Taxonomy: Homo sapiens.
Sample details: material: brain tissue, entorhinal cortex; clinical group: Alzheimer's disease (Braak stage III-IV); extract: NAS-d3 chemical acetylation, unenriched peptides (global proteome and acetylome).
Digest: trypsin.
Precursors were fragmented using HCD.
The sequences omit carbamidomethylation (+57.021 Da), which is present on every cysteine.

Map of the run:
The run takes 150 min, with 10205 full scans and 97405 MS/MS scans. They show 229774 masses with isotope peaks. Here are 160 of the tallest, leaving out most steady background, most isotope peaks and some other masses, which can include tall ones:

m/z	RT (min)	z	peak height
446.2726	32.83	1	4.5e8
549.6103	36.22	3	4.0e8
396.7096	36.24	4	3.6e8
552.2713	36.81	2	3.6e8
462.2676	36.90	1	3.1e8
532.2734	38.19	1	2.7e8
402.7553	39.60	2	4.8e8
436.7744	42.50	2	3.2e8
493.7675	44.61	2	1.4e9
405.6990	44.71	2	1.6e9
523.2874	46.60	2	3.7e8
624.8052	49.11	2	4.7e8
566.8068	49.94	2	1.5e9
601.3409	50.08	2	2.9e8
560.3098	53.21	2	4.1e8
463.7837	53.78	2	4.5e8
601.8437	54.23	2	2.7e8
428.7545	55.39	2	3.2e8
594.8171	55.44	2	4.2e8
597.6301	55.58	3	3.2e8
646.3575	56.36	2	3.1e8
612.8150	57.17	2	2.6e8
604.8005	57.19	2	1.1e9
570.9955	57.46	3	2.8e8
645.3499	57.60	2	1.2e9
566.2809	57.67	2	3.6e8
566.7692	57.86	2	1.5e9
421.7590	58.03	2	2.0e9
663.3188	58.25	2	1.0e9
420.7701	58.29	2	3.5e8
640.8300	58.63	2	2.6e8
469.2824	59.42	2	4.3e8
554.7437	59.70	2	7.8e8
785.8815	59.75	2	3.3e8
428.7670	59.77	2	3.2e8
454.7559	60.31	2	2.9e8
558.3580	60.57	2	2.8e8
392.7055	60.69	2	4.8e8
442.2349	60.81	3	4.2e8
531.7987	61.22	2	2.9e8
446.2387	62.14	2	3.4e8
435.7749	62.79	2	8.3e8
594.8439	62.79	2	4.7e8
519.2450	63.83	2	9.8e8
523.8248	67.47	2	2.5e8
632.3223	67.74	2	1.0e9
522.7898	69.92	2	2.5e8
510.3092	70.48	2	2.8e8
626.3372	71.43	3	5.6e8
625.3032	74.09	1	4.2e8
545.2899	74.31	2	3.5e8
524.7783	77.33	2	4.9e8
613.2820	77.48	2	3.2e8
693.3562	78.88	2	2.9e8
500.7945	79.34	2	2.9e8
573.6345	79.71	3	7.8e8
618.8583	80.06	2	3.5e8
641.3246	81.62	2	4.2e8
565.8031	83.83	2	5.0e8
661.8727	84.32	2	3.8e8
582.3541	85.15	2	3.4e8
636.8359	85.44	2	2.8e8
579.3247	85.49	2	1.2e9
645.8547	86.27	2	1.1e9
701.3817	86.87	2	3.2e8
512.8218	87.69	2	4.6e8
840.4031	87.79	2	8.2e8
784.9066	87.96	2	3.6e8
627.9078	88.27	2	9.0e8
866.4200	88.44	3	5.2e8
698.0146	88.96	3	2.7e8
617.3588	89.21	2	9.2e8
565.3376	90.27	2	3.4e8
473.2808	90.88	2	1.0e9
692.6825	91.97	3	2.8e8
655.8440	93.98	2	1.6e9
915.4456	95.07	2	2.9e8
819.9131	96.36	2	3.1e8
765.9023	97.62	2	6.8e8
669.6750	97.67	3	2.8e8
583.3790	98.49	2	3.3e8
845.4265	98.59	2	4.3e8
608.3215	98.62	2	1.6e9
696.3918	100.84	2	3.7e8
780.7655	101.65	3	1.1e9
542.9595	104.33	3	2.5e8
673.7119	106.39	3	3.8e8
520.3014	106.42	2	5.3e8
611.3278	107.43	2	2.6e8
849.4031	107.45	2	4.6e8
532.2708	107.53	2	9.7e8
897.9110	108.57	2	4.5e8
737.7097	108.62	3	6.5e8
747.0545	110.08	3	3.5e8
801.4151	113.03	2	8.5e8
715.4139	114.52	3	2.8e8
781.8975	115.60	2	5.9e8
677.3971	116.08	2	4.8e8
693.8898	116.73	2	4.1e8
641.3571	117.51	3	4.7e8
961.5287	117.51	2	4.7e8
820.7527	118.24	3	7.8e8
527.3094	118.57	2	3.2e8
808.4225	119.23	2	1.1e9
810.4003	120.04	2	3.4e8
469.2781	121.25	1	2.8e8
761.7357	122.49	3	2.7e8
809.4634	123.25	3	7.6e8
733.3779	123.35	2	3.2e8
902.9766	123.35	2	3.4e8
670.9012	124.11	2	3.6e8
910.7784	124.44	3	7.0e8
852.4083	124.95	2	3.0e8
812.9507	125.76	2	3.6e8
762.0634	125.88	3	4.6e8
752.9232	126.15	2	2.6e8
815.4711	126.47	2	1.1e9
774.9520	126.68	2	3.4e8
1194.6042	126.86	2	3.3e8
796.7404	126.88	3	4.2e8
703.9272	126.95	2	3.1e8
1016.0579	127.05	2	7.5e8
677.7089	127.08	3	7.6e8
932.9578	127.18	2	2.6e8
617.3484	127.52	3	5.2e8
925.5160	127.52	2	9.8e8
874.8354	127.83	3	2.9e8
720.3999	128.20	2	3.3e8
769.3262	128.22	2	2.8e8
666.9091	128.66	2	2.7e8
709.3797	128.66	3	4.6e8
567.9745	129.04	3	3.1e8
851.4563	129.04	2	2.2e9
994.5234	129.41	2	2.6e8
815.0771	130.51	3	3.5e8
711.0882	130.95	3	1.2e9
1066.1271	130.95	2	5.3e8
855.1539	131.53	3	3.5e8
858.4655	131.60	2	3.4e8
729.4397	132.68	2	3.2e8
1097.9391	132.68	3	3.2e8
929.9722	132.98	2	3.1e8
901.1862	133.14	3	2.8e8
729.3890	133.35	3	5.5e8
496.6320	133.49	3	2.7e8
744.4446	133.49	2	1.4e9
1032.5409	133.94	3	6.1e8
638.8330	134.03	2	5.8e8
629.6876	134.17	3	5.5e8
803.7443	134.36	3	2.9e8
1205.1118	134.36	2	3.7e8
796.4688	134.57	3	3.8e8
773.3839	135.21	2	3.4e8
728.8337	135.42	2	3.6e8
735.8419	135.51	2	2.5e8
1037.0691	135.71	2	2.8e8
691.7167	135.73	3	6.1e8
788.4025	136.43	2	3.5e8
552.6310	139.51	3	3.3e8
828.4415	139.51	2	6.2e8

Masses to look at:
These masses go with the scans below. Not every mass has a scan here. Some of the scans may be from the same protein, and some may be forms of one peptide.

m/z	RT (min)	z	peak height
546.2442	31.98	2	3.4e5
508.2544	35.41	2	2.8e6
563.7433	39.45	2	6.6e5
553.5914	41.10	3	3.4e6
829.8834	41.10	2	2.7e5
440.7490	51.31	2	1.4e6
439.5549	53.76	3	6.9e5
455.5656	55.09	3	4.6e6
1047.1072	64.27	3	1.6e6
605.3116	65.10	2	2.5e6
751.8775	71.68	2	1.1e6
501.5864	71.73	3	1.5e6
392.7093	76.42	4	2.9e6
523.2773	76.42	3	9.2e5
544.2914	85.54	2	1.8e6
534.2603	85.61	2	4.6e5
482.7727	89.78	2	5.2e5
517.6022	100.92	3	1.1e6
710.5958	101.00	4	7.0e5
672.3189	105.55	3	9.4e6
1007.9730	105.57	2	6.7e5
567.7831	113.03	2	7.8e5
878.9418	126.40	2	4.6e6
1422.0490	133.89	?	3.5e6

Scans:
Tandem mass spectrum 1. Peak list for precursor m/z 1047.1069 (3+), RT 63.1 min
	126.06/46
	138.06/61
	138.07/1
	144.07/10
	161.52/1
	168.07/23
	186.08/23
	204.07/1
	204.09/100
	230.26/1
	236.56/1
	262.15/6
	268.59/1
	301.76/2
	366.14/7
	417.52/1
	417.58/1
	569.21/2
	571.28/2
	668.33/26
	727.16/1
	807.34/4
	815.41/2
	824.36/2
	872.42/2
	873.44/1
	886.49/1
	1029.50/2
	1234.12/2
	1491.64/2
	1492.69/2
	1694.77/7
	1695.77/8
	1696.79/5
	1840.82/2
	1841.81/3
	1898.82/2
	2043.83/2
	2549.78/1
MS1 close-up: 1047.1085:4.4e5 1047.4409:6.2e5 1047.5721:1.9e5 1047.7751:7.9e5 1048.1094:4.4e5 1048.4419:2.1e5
Annotated peaks: HexNAc fragment oxonium 138.06, HexNAc fragment oxonium 144.07, HexNAc-2H2O oxonium 168.07, HexNAc-H2O oxonium 186.08, HexNAc oxonium 204.09, y2 262.15, HexHexNAc oxonium 366.14, y5 571.28, y6 668.33, b7-NH3 807.34, y7 815.41, b7 824.36, y8 872.42, Y1 1694.77, Y1 M+1 1695.77, Y1+Fuc 1840.82
Candidates:
1. FEN[Glycan:HexNAc5Hex3Fuc1]QTGFPPPDSR, 90%
From: Versican core protein (VCAN, P13611)

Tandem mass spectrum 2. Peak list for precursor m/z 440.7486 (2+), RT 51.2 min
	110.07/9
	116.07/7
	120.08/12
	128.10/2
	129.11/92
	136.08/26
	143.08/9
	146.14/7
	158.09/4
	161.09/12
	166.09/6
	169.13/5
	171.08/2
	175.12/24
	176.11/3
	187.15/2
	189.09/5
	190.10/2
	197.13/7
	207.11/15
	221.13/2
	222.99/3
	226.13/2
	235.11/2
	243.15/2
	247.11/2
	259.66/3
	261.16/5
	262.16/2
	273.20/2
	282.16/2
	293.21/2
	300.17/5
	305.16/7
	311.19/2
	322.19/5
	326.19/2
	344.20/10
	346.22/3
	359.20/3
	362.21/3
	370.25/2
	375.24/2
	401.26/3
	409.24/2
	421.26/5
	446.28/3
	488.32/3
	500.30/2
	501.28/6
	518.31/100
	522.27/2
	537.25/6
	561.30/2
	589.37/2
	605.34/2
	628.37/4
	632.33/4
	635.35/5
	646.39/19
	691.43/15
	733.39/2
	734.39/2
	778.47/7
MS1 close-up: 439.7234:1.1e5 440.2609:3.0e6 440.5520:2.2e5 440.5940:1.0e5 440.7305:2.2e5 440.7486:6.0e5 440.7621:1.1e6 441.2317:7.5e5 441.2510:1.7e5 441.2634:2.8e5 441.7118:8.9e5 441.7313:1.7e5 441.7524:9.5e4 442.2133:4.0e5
Annotated peaks: Y immonium 136.08, y1-NH3 158.09, y1 175.12, a2 207.11, b2 235.11, y3 375.24, y4 488.32, y5 589.37, y6-H2O 628.37, y6 646.39
Candidates:
1. AYGTLTVR, 85%
From: 4'-phosphopantetheine phosphatase (PANK4, Q9NVE7)

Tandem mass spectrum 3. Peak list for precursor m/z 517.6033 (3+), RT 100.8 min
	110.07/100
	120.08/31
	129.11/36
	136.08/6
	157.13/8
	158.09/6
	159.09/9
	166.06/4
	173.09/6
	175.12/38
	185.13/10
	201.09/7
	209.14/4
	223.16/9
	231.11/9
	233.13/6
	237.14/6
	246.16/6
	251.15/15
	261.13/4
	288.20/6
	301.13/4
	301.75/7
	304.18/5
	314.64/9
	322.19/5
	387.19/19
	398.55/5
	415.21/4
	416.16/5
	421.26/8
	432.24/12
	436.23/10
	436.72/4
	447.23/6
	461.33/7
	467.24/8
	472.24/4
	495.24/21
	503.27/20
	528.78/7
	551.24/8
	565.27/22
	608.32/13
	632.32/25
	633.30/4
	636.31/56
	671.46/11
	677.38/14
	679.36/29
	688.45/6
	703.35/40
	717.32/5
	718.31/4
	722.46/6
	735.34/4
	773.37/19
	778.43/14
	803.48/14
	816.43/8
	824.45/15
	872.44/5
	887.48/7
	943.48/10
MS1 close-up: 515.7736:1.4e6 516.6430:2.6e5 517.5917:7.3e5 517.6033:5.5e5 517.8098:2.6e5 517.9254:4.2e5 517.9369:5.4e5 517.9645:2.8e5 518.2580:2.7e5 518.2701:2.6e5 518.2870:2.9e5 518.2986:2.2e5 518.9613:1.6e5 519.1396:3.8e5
Annotated peaks: H immonium 110.07, F immonium 120.08, internal-LA-CO 157.13, y1-NH3 158.09, internal-AE-CO 173.09, y1 175.12, internal-LA 185.13, internal-AE 201.09, internal-VH-CO 209.14, internal-HL-CO 223.16, a2 231.11, internal-VH 237.14, internal-HL 251.15, y2-H2O 304.18, y2 322.19, y6(2+) 387.19, y10(3+) 398.55, internal-VHLA 421.26, y3 436.23, y7(2+) 436.72, a4 467.24, y8(2+) 472.24, b4 495.24, y9(2+) 528.78, y4 565.27, b5 608.32, y5 636.31, b6 679.36, y6 773.37, b7 778.43, y7 872.44, y8 943.48
Candidates:
1. [Gln->pyro-Glu]-QFVHLAVHAENFR, 99%
From: TBC1 domain family member 24 (TBC1D24, Q9ULP9)

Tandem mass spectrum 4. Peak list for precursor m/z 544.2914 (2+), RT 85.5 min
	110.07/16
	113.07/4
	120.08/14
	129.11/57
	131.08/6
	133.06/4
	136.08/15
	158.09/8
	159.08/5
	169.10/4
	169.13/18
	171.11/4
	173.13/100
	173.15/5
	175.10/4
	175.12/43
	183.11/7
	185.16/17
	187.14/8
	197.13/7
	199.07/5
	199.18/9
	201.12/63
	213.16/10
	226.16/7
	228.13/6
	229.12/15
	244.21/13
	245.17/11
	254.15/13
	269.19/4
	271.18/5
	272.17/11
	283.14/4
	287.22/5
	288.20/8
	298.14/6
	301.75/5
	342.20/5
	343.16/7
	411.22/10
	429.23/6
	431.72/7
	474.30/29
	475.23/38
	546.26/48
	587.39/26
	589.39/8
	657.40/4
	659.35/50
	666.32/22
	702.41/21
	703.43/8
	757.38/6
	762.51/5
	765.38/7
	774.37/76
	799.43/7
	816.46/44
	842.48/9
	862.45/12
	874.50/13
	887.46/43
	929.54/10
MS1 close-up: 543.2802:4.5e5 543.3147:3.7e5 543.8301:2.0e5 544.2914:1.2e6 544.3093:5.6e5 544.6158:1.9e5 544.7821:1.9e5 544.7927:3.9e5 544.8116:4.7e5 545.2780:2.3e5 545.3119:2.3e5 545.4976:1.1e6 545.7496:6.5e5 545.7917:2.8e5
Annotated peaks: y1-NH3 158.09, a2 173.13, y1 175.12, b2-H2O 183.11, b2 201.12, internal-ID 229.12, internal-LID 342.20, b4-H2O 411.22, b4 429.23, y4 475.23, y5 546.26, y6 659.35, y7 774.37, y8 887.46
Candidates:
1. SLIDLAGNER, 99%
From: Kinesin-like protein KIF2A (KIF2A, O00139)

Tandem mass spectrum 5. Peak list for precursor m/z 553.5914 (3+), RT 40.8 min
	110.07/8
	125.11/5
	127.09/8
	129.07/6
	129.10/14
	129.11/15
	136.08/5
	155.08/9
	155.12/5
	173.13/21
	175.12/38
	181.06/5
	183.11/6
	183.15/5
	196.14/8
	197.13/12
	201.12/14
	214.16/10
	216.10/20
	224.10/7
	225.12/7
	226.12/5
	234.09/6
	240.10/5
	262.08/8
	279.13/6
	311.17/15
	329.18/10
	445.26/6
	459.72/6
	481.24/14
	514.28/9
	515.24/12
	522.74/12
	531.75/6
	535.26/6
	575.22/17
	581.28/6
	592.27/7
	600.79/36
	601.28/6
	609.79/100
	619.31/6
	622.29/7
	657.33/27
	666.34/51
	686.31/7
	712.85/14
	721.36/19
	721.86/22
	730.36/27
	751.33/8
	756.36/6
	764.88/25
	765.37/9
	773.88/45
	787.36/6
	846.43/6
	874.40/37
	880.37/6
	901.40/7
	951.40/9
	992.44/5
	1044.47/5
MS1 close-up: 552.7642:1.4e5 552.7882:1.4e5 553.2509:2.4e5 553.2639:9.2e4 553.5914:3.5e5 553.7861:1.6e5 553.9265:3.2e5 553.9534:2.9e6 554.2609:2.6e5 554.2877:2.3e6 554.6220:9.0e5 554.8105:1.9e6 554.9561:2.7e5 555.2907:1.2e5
Annotated peaks: H immonium 110.07, y1 175.12, a2 234.09, b2 262.08, y4 514.28, b5 575.22, y8 874.40
Candidates:
1. CTAQNPLGSTDTHTR, 90%
From: Immunoglobulin superfamily member 21 (IGSF21, Q96ID5)

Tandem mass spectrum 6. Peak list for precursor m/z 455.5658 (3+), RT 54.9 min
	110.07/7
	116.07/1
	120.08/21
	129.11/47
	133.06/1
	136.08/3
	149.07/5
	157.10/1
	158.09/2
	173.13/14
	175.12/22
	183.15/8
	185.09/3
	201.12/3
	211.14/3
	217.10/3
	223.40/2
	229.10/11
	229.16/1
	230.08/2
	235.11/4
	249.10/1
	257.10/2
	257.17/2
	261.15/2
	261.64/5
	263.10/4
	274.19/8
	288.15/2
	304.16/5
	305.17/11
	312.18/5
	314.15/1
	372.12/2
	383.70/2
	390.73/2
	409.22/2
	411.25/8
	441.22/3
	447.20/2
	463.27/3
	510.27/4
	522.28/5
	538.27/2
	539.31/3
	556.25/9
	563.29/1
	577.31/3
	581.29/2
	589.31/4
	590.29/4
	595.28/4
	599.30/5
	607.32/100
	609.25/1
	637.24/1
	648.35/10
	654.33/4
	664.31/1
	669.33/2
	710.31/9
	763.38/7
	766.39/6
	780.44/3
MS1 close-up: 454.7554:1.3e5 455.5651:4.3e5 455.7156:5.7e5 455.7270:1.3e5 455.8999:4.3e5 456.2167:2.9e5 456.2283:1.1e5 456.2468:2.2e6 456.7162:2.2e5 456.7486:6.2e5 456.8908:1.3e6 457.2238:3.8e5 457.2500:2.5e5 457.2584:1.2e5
Annotated peaks: H immonium 110.07, y1-NH3 158.09, y1 175.12, a2 183.15, b2 211.14, y2 312.18, y6(2+) 383.70, y3 441.22, y4 556.25, b6-H2O 581.29, b6 599.30, y5 669.33, y6 766.39
Candidates:
1. PLTTADPIDEHR, 99%
From: Kinesin-like protein KIF2A (KIF2A, O00139)

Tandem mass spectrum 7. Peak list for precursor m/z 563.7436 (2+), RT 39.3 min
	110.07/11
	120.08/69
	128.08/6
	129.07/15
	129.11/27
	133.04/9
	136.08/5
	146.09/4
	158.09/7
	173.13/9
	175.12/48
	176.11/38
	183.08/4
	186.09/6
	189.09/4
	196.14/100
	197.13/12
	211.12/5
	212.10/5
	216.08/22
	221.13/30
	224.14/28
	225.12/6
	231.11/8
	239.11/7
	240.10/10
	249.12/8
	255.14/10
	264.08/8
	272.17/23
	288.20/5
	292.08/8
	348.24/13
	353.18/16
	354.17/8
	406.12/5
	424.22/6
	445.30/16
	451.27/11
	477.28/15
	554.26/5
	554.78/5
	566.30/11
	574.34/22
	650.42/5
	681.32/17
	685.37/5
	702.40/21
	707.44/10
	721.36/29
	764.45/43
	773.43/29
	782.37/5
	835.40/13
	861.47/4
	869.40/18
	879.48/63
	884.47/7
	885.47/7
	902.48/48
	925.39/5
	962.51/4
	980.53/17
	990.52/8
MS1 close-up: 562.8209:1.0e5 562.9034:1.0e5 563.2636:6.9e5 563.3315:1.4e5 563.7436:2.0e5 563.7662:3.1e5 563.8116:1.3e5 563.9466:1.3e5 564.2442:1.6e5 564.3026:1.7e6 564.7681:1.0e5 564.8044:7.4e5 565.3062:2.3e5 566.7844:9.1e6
Annotated peaks: a1 133.04, Y immonium 136.08, y1-NH3 158.09, y1 175.12, a2 264.08, b2 292.08, b3 406.12, y6 721.36, y7 835.40
Candidates:
1. CMNPSAYQR, 30%
From: Versican core protein (VCAN, P13611), if the peptide is right

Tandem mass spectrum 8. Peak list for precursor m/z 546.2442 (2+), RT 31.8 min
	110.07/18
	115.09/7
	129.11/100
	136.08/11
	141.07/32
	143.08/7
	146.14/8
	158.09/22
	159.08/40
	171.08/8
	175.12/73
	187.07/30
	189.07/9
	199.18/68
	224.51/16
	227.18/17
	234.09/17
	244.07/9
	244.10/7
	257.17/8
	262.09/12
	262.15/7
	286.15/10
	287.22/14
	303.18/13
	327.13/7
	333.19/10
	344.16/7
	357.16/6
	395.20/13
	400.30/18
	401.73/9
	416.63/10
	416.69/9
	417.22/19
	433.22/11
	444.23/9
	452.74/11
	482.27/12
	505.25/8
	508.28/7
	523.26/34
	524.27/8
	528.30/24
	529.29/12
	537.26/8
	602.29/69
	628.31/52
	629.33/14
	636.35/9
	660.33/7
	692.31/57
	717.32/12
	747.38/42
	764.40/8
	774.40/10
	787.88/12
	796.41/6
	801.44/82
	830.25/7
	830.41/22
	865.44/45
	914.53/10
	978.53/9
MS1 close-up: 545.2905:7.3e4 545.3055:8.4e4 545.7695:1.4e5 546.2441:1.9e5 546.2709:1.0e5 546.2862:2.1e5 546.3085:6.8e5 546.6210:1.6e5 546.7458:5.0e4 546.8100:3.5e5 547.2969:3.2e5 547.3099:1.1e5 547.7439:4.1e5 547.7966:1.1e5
Annotated peaks: y1-NH3 158.09, y1 175.12, a2 234.09, b2-H2O 244.07, b2 262.09, y2 262.15, b3-H2O 357.16, y4 505.25, y5 602.29, y6 717.32, y7 830.41
Candidates:
1. CTIDPNESR, 99%
From: Obg-like ATPase 1 (OLA1, Q9NTK5)

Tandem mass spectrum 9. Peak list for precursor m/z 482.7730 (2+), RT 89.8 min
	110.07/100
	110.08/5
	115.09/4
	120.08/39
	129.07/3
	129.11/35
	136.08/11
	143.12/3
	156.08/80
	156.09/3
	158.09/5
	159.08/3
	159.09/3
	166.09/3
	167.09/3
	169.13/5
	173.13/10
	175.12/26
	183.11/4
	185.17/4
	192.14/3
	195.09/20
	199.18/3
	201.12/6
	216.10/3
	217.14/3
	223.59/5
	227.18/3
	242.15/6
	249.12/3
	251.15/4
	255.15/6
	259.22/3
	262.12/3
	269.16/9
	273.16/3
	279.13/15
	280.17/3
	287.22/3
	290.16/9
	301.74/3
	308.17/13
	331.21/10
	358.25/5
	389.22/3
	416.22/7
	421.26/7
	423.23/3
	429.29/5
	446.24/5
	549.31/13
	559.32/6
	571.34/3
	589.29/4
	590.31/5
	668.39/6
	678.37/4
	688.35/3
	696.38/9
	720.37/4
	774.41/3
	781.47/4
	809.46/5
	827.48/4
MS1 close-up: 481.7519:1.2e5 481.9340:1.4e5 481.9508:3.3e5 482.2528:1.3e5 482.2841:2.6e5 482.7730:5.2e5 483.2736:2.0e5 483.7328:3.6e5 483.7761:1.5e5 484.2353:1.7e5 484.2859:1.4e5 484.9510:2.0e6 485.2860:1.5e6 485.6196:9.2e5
Annotated peaks: H immonium 110.07, F immonium 120.08, y1 156.08, a2 167.09, b2 195.09, internal-IL-CO 199.18, internal-IL 227.18, internal-LQ 242.15, y2-H2O 251.15, y2 269.16, a3 280.17, b3-H2O 290.16, b3 308.17, internal-LQF 389.22, b4 421.26, b5 549.31, a6 668.39, b6-H2O 678.37, b6 696.38, a7 781.47, b7 809.46, y7 827.48
Candidates:
1. HGILQFLH, 99%
From: Glutamate--cysteine ligase catalytic subunit (GCLC, P48506)

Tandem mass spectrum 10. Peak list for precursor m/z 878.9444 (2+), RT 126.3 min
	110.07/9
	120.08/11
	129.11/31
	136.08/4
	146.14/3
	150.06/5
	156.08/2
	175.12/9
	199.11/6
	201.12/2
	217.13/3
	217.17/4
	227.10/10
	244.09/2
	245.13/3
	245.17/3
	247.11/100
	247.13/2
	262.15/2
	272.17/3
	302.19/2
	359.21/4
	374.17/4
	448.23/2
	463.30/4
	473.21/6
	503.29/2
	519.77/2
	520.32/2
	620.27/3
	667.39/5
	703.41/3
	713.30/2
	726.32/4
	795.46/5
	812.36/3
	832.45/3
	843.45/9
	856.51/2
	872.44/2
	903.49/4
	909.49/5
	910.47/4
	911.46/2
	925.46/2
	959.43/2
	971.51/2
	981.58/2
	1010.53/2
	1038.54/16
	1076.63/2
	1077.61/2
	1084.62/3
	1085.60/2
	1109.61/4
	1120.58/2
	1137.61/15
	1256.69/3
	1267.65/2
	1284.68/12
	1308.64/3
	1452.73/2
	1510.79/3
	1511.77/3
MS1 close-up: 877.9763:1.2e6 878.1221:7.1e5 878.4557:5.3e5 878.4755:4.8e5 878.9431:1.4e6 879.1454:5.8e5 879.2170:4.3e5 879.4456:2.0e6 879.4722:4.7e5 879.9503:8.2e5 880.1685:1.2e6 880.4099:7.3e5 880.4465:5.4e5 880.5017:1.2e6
Annotated peaks: H immonium 110.07, F immonium 120.08, y1 150.06, internal-PE-CO 199.11, internal-FP-CO 217.13, internal-PE 227.10, internal-NE 244.09, internal-FP 245.13, y2 247.11, internal-FPE 374.17, b4 463.30, y4 473.21, b9(2+) 519.77, b5 520.32, y5 620.27, b6 667.39, b8 909.49, b9 1038.54, a10 1109.61, b10-NH3 1120.58, b10 1137.61, a11 1256.69, b11-NH3 1267.65, b11 1284.68
Candidates:
1. ILVHGFQNEVFPEPM, 99%
From: Immunoglobulin superfamily member 21 (IGSF21, Q96ID5)

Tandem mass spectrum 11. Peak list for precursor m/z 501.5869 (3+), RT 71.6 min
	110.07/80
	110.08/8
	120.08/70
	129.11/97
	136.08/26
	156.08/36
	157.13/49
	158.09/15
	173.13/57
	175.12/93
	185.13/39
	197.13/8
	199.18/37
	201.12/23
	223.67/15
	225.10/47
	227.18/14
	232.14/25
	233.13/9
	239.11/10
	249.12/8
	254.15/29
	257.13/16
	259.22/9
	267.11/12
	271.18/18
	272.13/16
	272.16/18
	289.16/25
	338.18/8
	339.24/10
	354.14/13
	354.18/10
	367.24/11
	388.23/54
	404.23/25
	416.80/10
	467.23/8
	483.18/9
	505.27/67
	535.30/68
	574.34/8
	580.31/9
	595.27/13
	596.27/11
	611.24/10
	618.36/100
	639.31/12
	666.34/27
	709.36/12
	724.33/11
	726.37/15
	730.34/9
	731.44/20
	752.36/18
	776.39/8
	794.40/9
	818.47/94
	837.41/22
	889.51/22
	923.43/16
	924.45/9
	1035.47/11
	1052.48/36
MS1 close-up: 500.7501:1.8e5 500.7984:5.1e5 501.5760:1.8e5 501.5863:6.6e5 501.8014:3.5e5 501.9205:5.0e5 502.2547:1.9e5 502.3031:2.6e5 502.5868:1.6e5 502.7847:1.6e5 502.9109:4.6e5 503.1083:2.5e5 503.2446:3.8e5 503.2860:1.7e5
Annotated peaks: H immonium 110.07, F immonium 120.08, y1-NH3 158.09, y1 175.12, a2 199.18, b2 227.18, y2-NH3 272.13, y2 289.16, internal-LSH 338.18, internal-SHE 354.14, y3 388.23, internal-LSHE 467.23, internal-SHEE 483.18, y4 535.30, b5 580.31, y9(2+) 595.27, y5 666.34, b6 709.36, y6 794.40, b7 837.41, y7 923.43, y8-NH3 1035.47, y8 1052.48
Candidates:
1. ILSHEEQMFVNR, 99%
From: Versican core protein (VCAN, P13611)

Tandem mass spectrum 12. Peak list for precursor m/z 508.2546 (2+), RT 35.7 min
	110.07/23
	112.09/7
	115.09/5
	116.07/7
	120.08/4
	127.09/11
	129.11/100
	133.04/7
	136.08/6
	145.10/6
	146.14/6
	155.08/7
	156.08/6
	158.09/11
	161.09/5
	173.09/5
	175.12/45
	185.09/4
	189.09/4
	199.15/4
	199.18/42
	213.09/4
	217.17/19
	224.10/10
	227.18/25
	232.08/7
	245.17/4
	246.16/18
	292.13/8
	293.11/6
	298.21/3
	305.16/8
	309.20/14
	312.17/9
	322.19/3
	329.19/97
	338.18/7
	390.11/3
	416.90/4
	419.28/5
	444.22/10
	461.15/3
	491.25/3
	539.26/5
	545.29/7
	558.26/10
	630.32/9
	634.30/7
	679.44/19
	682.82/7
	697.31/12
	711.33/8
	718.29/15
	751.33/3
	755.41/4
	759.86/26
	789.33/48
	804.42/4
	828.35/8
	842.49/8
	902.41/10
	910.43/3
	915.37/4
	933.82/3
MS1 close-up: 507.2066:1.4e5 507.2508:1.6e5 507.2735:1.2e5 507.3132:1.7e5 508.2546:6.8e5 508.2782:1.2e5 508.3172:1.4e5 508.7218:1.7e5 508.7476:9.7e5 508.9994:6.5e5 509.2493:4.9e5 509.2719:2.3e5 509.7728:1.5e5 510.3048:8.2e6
Annotated peaks: R-NH3 immonium 112.09, internal-PG-CO 127.09, C(cam) immonium 133.04, internal-PG 155.08, y1-NH3 158.09, y1 175.12, internal-DP-CO 185.09, a2 199.18, internal-DP 213.09, b2 227.18, internal-AC 232.08, b3 298.21, y3-NH3 312.17, y3 329.19, internal-CND 390.11, y4 444.22, y5 558.26, y6 718.29, y7 789.33, y8 902.41
Candidates:
1. ILACNDPGR, 99%
From: TBC1 domain family member 24 (TBC1D24, Q9ULP9)

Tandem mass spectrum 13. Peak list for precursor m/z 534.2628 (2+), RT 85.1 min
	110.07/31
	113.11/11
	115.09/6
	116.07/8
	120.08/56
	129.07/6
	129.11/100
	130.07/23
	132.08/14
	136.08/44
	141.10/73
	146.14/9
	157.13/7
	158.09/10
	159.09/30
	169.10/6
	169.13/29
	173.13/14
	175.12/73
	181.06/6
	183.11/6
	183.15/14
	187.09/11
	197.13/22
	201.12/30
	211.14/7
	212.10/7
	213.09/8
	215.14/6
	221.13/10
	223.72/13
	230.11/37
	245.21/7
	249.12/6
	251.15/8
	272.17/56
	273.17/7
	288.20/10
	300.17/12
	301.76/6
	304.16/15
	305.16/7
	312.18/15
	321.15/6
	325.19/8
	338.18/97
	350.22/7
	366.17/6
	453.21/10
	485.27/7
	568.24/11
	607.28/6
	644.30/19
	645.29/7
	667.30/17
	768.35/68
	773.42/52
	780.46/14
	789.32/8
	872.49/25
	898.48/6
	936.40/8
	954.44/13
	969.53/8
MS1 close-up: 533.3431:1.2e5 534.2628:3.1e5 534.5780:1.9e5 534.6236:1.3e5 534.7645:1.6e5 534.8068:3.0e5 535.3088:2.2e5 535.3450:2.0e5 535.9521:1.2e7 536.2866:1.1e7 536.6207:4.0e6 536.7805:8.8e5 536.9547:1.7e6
Annotated peaks: Y immonium 136.08, y1-NH3 158.09, W immonium 159.09, y1 175.12, a2 272.17, b2 300.17, y2-NH3 321.15, y2 338.18, y3 453.21, y4 568.24, y5 667.30, y6 768.35, y7 954.44
Candidates:
1. IWTVDDYR, 99%
From: Autophagy-related protein 16-1 (ATG16L1, Q676U5)

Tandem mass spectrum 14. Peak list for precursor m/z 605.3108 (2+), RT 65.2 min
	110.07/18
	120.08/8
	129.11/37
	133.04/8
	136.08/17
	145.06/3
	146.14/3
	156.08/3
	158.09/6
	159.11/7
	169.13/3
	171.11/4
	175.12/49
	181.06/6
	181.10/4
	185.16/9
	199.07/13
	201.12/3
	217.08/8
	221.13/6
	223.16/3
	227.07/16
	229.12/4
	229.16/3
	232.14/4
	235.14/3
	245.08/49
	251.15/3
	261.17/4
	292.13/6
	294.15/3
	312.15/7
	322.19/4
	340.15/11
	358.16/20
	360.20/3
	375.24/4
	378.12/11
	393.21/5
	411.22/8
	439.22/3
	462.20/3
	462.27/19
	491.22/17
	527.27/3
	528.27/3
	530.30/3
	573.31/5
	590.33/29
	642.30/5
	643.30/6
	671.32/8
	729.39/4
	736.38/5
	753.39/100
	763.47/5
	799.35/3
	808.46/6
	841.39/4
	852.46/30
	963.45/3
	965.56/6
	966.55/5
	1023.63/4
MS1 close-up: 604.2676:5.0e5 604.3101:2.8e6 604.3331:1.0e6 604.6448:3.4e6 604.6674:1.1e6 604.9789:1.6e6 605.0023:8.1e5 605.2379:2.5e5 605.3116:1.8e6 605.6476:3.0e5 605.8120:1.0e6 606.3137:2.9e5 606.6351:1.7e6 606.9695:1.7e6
Annotated peaks: Y immonium 136.08, y1-NH3 158.09, y1 175.12, internal-TV 201.12, a2 217.08, b2-H2O 227.07, b2 245.08, internal-YQ 292.13, b3-H2O 340.15, b3 358.16, b4-H2O 439.22, y4 462.27, y5 590.33, y6 753.39, y7 852.46
Candidates:
1. EDLVYQSTVR, 99%
From: Immunoglobulin superfamily member 21 (IGSF21, Q96ID5)

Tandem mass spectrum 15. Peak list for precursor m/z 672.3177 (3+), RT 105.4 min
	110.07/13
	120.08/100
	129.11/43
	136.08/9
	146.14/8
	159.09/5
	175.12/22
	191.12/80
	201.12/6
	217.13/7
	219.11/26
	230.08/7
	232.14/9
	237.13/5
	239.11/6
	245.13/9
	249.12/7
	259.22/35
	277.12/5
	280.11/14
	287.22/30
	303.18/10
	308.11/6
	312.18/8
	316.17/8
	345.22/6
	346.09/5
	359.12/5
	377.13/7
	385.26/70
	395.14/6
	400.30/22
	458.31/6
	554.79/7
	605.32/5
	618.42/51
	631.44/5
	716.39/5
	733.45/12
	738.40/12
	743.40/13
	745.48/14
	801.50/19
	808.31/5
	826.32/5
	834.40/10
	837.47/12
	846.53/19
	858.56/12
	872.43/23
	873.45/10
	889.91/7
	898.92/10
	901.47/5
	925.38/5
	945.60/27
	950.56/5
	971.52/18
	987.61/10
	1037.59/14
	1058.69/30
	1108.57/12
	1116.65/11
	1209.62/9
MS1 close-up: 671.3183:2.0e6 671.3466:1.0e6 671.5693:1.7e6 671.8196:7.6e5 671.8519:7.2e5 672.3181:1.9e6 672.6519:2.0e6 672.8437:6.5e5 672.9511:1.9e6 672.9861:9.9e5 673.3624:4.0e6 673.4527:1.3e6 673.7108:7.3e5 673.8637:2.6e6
Annotated peaks: H immonium 110.07, F immonium 120.08, y1 175.12, a2 191.12, b2 219.11, internal-HV 237.13, internal-TH 239.11, internal-FE-CO 249.12, internal-FE 277.12, internal-DDD 346.09, y3 385.26, y10(2+) 554.79, y11(2+) 605.32, y7 743.40, y15(2+) 834.40, y16-H2O(2+) 889.91, y16(2+) 898.92, y9 971.52, y10 1108.57, y11 1209.62
Candidates:
1. AFEDDDITHVEGSVDPIR, 99%
From: Obg-like ATPase 1 (OLA1, Q9NTK5)

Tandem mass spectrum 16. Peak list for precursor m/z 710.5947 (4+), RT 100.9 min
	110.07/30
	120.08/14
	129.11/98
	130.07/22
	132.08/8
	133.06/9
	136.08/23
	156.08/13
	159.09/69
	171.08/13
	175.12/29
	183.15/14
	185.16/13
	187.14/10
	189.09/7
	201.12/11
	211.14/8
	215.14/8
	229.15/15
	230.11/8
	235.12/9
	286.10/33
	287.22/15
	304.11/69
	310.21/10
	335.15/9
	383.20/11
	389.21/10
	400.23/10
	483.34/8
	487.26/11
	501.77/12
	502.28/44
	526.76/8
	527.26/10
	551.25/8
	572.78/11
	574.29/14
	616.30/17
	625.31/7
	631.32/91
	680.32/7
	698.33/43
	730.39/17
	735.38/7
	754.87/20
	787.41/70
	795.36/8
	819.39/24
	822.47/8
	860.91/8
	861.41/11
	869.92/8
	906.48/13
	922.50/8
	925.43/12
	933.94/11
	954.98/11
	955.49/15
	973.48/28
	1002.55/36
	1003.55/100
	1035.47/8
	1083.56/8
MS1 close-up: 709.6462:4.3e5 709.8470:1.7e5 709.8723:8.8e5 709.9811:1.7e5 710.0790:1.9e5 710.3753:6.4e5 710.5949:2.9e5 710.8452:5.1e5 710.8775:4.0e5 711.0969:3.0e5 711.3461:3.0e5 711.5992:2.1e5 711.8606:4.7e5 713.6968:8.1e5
Annotated peaks: H immonium 110.07, W immonium 159.09, y1 175.12, a2 183.15, b2 211.14, internal-TQ 230.11, internal-HP 235.12, y3-NH3 383.20, b10(3+) 389.21, y3 400.23, y4 487.26, b9(2+) 526.76, y5 574.29, b5 616.30, y6 631.32, b12(2+) 698.33, y7 730.39, b13(2+) 754.87, y8 787.41, b14(2+) 819.39, b15-H2O(2+) 860.91, b15-NH3(2+) 861.41, b15(2+) 869.92, b16-NH3(2+) 925.43, b16(2+) 933.94, y9-H2O 955.49, y9 973.48, b9-NH3 1035.47
Candidates:
1. PIMHHPPNQIDDLETQWGVGSSPQR, 99%
From: Kinesin-like protein KIF2A (KIF2A, O00139)

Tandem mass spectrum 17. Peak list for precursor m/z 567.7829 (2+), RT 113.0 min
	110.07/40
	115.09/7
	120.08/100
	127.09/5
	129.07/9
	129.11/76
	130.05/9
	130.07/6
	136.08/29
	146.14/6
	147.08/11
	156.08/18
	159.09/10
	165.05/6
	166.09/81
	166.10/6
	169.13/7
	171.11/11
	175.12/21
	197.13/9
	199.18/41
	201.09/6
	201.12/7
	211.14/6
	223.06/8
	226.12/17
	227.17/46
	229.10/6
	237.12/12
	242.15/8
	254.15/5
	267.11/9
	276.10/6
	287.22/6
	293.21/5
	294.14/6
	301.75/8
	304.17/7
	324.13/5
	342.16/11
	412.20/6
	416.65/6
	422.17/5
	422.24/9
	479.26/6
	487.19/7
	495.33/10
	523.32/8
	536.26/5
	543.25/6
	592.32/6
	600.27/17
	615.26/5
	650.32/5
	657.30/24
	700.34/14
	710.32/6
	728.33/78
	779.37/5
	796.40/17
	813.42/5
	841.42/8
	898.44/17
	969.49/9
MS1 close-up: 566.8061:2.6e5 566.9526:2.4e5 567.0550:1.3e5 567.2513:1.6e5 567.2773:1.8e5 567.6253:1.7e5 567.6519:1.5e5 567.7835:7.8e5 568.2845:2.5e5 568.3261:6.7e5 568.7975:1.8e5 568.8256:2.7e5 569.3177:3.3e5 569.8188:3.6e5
Annotated peaks: H immonium 110.07, F immonium 120.08, internal-GA 129.07, Y immonium 136.08, y1 166.09, internal-LG 171.11, y2 237.12, internal-LGA 242.15, b2 267.11, y3 294.14, b3 324.13, b4 487.19, b5 600.27, b6 657.30, a7 700.34, b7-H2O 710.32, b7 728.33, b8 841.42, b9 898.44, b10 969.49
Candidates:
1. HEGYLGAIGAF, 99%
From: 4'-phosphopantetheine phosphatase (PANK4, Q9NVE7)

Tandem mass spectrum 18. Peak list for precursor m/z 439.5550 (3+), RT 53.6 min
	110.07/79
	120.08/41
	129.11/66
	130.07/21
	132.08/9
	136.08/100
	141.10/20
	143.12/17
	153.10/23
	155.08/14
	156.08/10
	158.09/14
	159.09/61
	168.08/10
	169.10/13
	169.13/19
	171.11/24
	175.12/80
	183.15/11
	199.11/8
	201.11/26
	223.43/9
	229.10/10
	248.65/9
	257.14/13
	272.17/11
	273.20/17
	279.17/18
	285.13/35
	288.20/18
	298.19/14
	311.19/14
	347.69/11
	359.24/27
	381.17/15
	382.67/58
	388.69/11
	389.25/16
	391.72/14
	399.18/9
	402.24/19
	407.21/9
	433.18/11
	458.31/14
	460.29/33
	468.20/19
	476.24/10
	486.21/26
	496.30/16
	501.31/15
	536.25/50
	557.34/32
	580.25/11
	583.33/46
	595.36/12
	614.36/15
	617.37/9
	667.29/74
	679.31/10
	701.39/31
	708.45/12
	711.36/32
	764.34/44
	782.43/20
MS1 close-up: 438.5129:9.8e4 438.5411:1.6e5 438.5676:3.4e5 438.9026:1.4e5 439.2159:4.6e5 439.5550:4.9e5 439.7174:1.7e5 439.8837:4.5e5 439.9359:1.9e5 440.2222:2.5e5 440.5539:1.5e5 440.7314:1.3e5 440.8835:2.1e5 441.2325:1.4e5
Annotated peaks: H immonium 110.07, Y immonium 136.08, a2 158.09, W immonium 159.09, b2-H2O 168.08, y1 175.12, y4(2+) 248.65, y2 288.20, y6-NH3(2+) 347.69, y3 359.24, y7(2+) 391.72, y8-NH3(2+) 476.24, y4 496.30, y5 583.33, y7 782.43
Candidates:
1. QGYWAQSHALR, 99%
From: TBC1 domain family member 24 (TBC1D24, Q9ULP9)
Likely co-fragmented peptide: HFNSMSGPATLR [z=3] - b2 285.13, y3 389.25, b3 399.18, y4 460.29, b4 486.21, y5 557.34, y6 614.36, y7 701.39

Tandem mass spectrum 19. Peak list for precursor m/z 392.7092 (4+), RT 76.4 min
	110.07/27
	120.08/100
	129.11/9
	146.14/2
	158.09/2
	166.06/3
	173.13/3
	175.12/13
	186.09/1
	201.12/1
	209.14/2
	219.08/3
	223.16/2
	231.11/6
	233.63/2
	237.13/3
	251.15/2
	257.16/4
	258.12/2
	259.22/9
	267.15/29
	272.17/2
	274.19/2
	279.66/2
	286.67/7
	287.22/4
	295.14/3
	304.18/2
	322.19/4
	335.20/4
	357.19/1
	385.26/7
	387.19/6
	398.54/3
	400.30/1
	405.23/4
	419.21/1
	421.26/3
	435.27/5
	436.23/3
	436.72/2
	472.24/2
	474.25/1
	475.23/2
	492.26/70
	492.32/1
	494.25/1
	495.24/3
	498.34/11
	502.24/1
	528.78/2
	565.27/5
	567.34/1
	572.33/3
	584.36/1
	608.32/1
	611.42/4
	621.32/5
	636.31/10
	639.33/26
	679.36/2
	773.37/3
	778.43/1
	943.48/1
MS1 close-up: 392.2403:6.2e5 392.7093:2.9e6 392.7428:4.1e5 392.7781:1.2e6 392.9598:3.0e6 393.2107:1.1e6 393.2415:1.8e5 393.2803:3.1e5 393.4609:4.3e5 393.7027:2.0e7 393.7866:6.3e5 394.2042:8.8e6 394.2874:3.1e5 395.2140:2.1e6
Compared with scan 3, the neutral mass is about 17.02 Da heavier. Shared peaks include scan 3's y5, y6, y6(2+), y7(2+), y8, y8(2+), y9(2+) and y10(3+).
Annotated peaks: H immonium 110.07, F immonium 120.08, y1-NH3 158.09, y1 175.12, internal-VH-CO 209.14, internal-HL-CO 223.16, internal-VH 237.13, internal-HL 251.15, b2-H2O 258.12, y2-H2O 304.18, y2 322.19, b3-H2O 357.19, y6(2+) 387.19, y10(3+) 398.54, y3-NH3 419.21, internal-VHLA 421.26, y7(2+) 436.72, y8(2+) 472.24, b4-H2O 494.25, b4-NH3 495.24, y9(2+) 528.78, y4 565.27, b5-NH3 608.32, y5 636.31, b6-NH3 679.36, y6 773.37, b7-NH3 778.43, y8 943.48
Candidates:
1. QFVHLAVHAENFR, 99%
From: TBC1 domain family member 24 (TBC1D24, Q9ULP9)

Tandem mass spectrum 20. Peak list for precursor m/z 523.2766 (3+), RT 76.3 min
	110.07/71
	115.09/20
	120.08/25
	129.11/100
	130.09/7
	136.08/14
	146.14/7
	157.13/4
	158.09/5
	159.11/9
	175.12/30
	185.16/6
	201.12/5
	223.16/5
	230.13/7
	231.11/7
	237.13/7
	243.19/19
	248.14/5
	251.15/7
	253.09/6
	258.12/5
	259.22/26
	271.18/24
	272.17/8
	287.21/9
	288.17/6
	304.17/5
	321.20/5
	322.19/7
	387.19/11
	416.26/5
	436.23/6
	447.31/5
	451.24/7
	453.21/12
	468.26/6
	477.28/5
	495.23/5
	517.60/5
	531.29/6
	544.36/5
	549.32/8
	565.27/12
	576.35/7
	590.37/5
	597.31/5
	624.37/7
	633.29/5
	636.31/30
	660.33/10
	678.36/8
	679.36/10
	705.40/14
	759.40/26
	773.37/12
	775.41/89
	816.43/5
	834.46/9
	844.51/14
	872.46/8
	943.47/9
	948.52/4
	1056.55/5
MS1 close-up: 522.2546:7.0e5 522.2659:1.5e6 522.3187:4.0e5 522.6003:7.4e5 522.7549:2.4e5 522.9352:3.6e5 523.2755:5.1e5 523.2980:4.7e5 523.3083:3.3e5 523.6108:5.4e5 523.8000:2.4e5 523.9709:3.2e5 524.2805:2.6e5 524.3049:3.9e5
Same neutral mass as scan 19, in a different charge state and at about the same time. The peaks in common include scan 19's y1, y2, y4, y5, y6, y6(2+) and y8.
Annotated peaks: H immonium 110.07, F immonium 120.08, y1-NH3 158.09, y1 175.12, a2 248.14, b2-H2O 258.12, b5-H2O(2+) 304.17, y2 322.19, y6(2+) 387.19, y3 436.23, b4-NH3 495.23, precursor-NH3(3+) 517.60, y4 565.27, y10(2+) 597.31, y5 636.31, b6-NH3 679.36, y6 773.37, y8 943.47, y9 1056.55
Candidates:
1. QFVHLAVHAENFR, 99%
From: TBC1 domain family member 24 (TBC1D24, Q9ULP9)

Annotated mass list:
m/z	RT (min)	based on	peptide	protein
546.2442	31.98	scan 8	CTIDPNESR	OLA1
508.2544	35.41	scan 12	ILACNDPGR	TBC1D24
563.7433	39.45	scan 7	CMNPSAYQR (only a guess)	VCAN, if the peptide is right
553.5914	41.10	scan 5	CTAQNPLGSTDTHTR	IGSF21
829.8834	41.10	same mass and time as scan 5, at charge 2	CTAQNPLGSTDTHTR	IGSF21
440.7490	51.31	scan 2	AYGTLTVR	PANK4
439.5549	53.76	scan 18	QGYWAQSHALR	TBC1D24
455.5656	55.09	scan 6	PLTTADPIDEHR	KIF2A
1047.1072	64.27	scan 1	FEN[Glycan:HexNAc5Hex3Fuc1]QTGFPPPDSR	VCAN
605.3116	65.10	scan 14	EDLVYQSTVR	IGSF21
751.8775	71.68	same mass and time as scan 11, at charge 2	ILSHEEQMFVNR	VCAN
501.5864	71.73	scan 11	ILSHEEQMFVNR	VCAN
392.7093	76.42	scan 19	QFVHLAVHAENFR	TBC1D24
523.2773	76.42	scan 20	QFVHLAVHAENFR	TBC1D24
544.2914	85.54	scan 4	SLIDLAGNER	KIF2A
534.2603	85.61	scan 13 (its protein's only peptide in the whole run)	IWTVDDYR	ATG16L1 (rests on one peptide)
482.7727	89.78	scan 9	HGILQFLH	GCLC
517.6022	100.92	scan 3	[Gln->pyro-Glu]-QFVHLAVHAENFR	TBC1D24
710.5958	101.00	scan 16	PIMHHPPNQIDDLETQWGVGSSPQR	KIF2A
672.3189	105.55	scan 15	AFEDDDITHVEGSVDPIR	OLA1
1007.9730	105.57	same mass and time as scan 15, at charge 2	AFEDDDITHVEGSVDPIR	OLA1
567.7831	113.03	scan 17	HEGYLGAIGAF	PANK4
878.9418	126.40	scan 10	ILVHGFQNEVFPEPM	IGSF21
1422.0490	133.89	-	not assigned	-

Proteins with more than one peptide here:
- Scans 1 and 11: 2 peptides of Versican core protein (VCAN, P13611). These scans cover residues 328-340 and 3207-3218 of its 3396 residues. Scan 7 may belong here too.
- Scans 2 and 17: 2 peptides of 4'-phosphopantetheine phosphatase (PANK4, Q9NVE7). These scans cover residues 355-365 and 497-504 of its 773 residues.
- Scans 3, 12, 18, 19 and 20: 3 peptides of TBC1 domain family member 24 (TBC1D24, Q9ULP9). These scans cover residues 41-51, 158-166 and 329-341 of its 559 residues.
- Scans 4, 6 and 16: 3 peptides of Kinesin-like protein KIF2A (KIF2A, O00139). These scans cover residues 212-223, 454-463 and 565-589 of its 706 residues.
- Scans 5, 10 and 14: 3 peptides of Immunoglobulin superfamily member 21 (IGSF21, Q96ID5). These scans cover residues 93-102, 361-375 and 413-427 of its 467 residues.
- Scans 8 and 15: 2 peptides of Obg-like ATPase 1 (OLA1, Q9NTK5). These scans cover residues 55-63 and 126-143 of its 396 residues.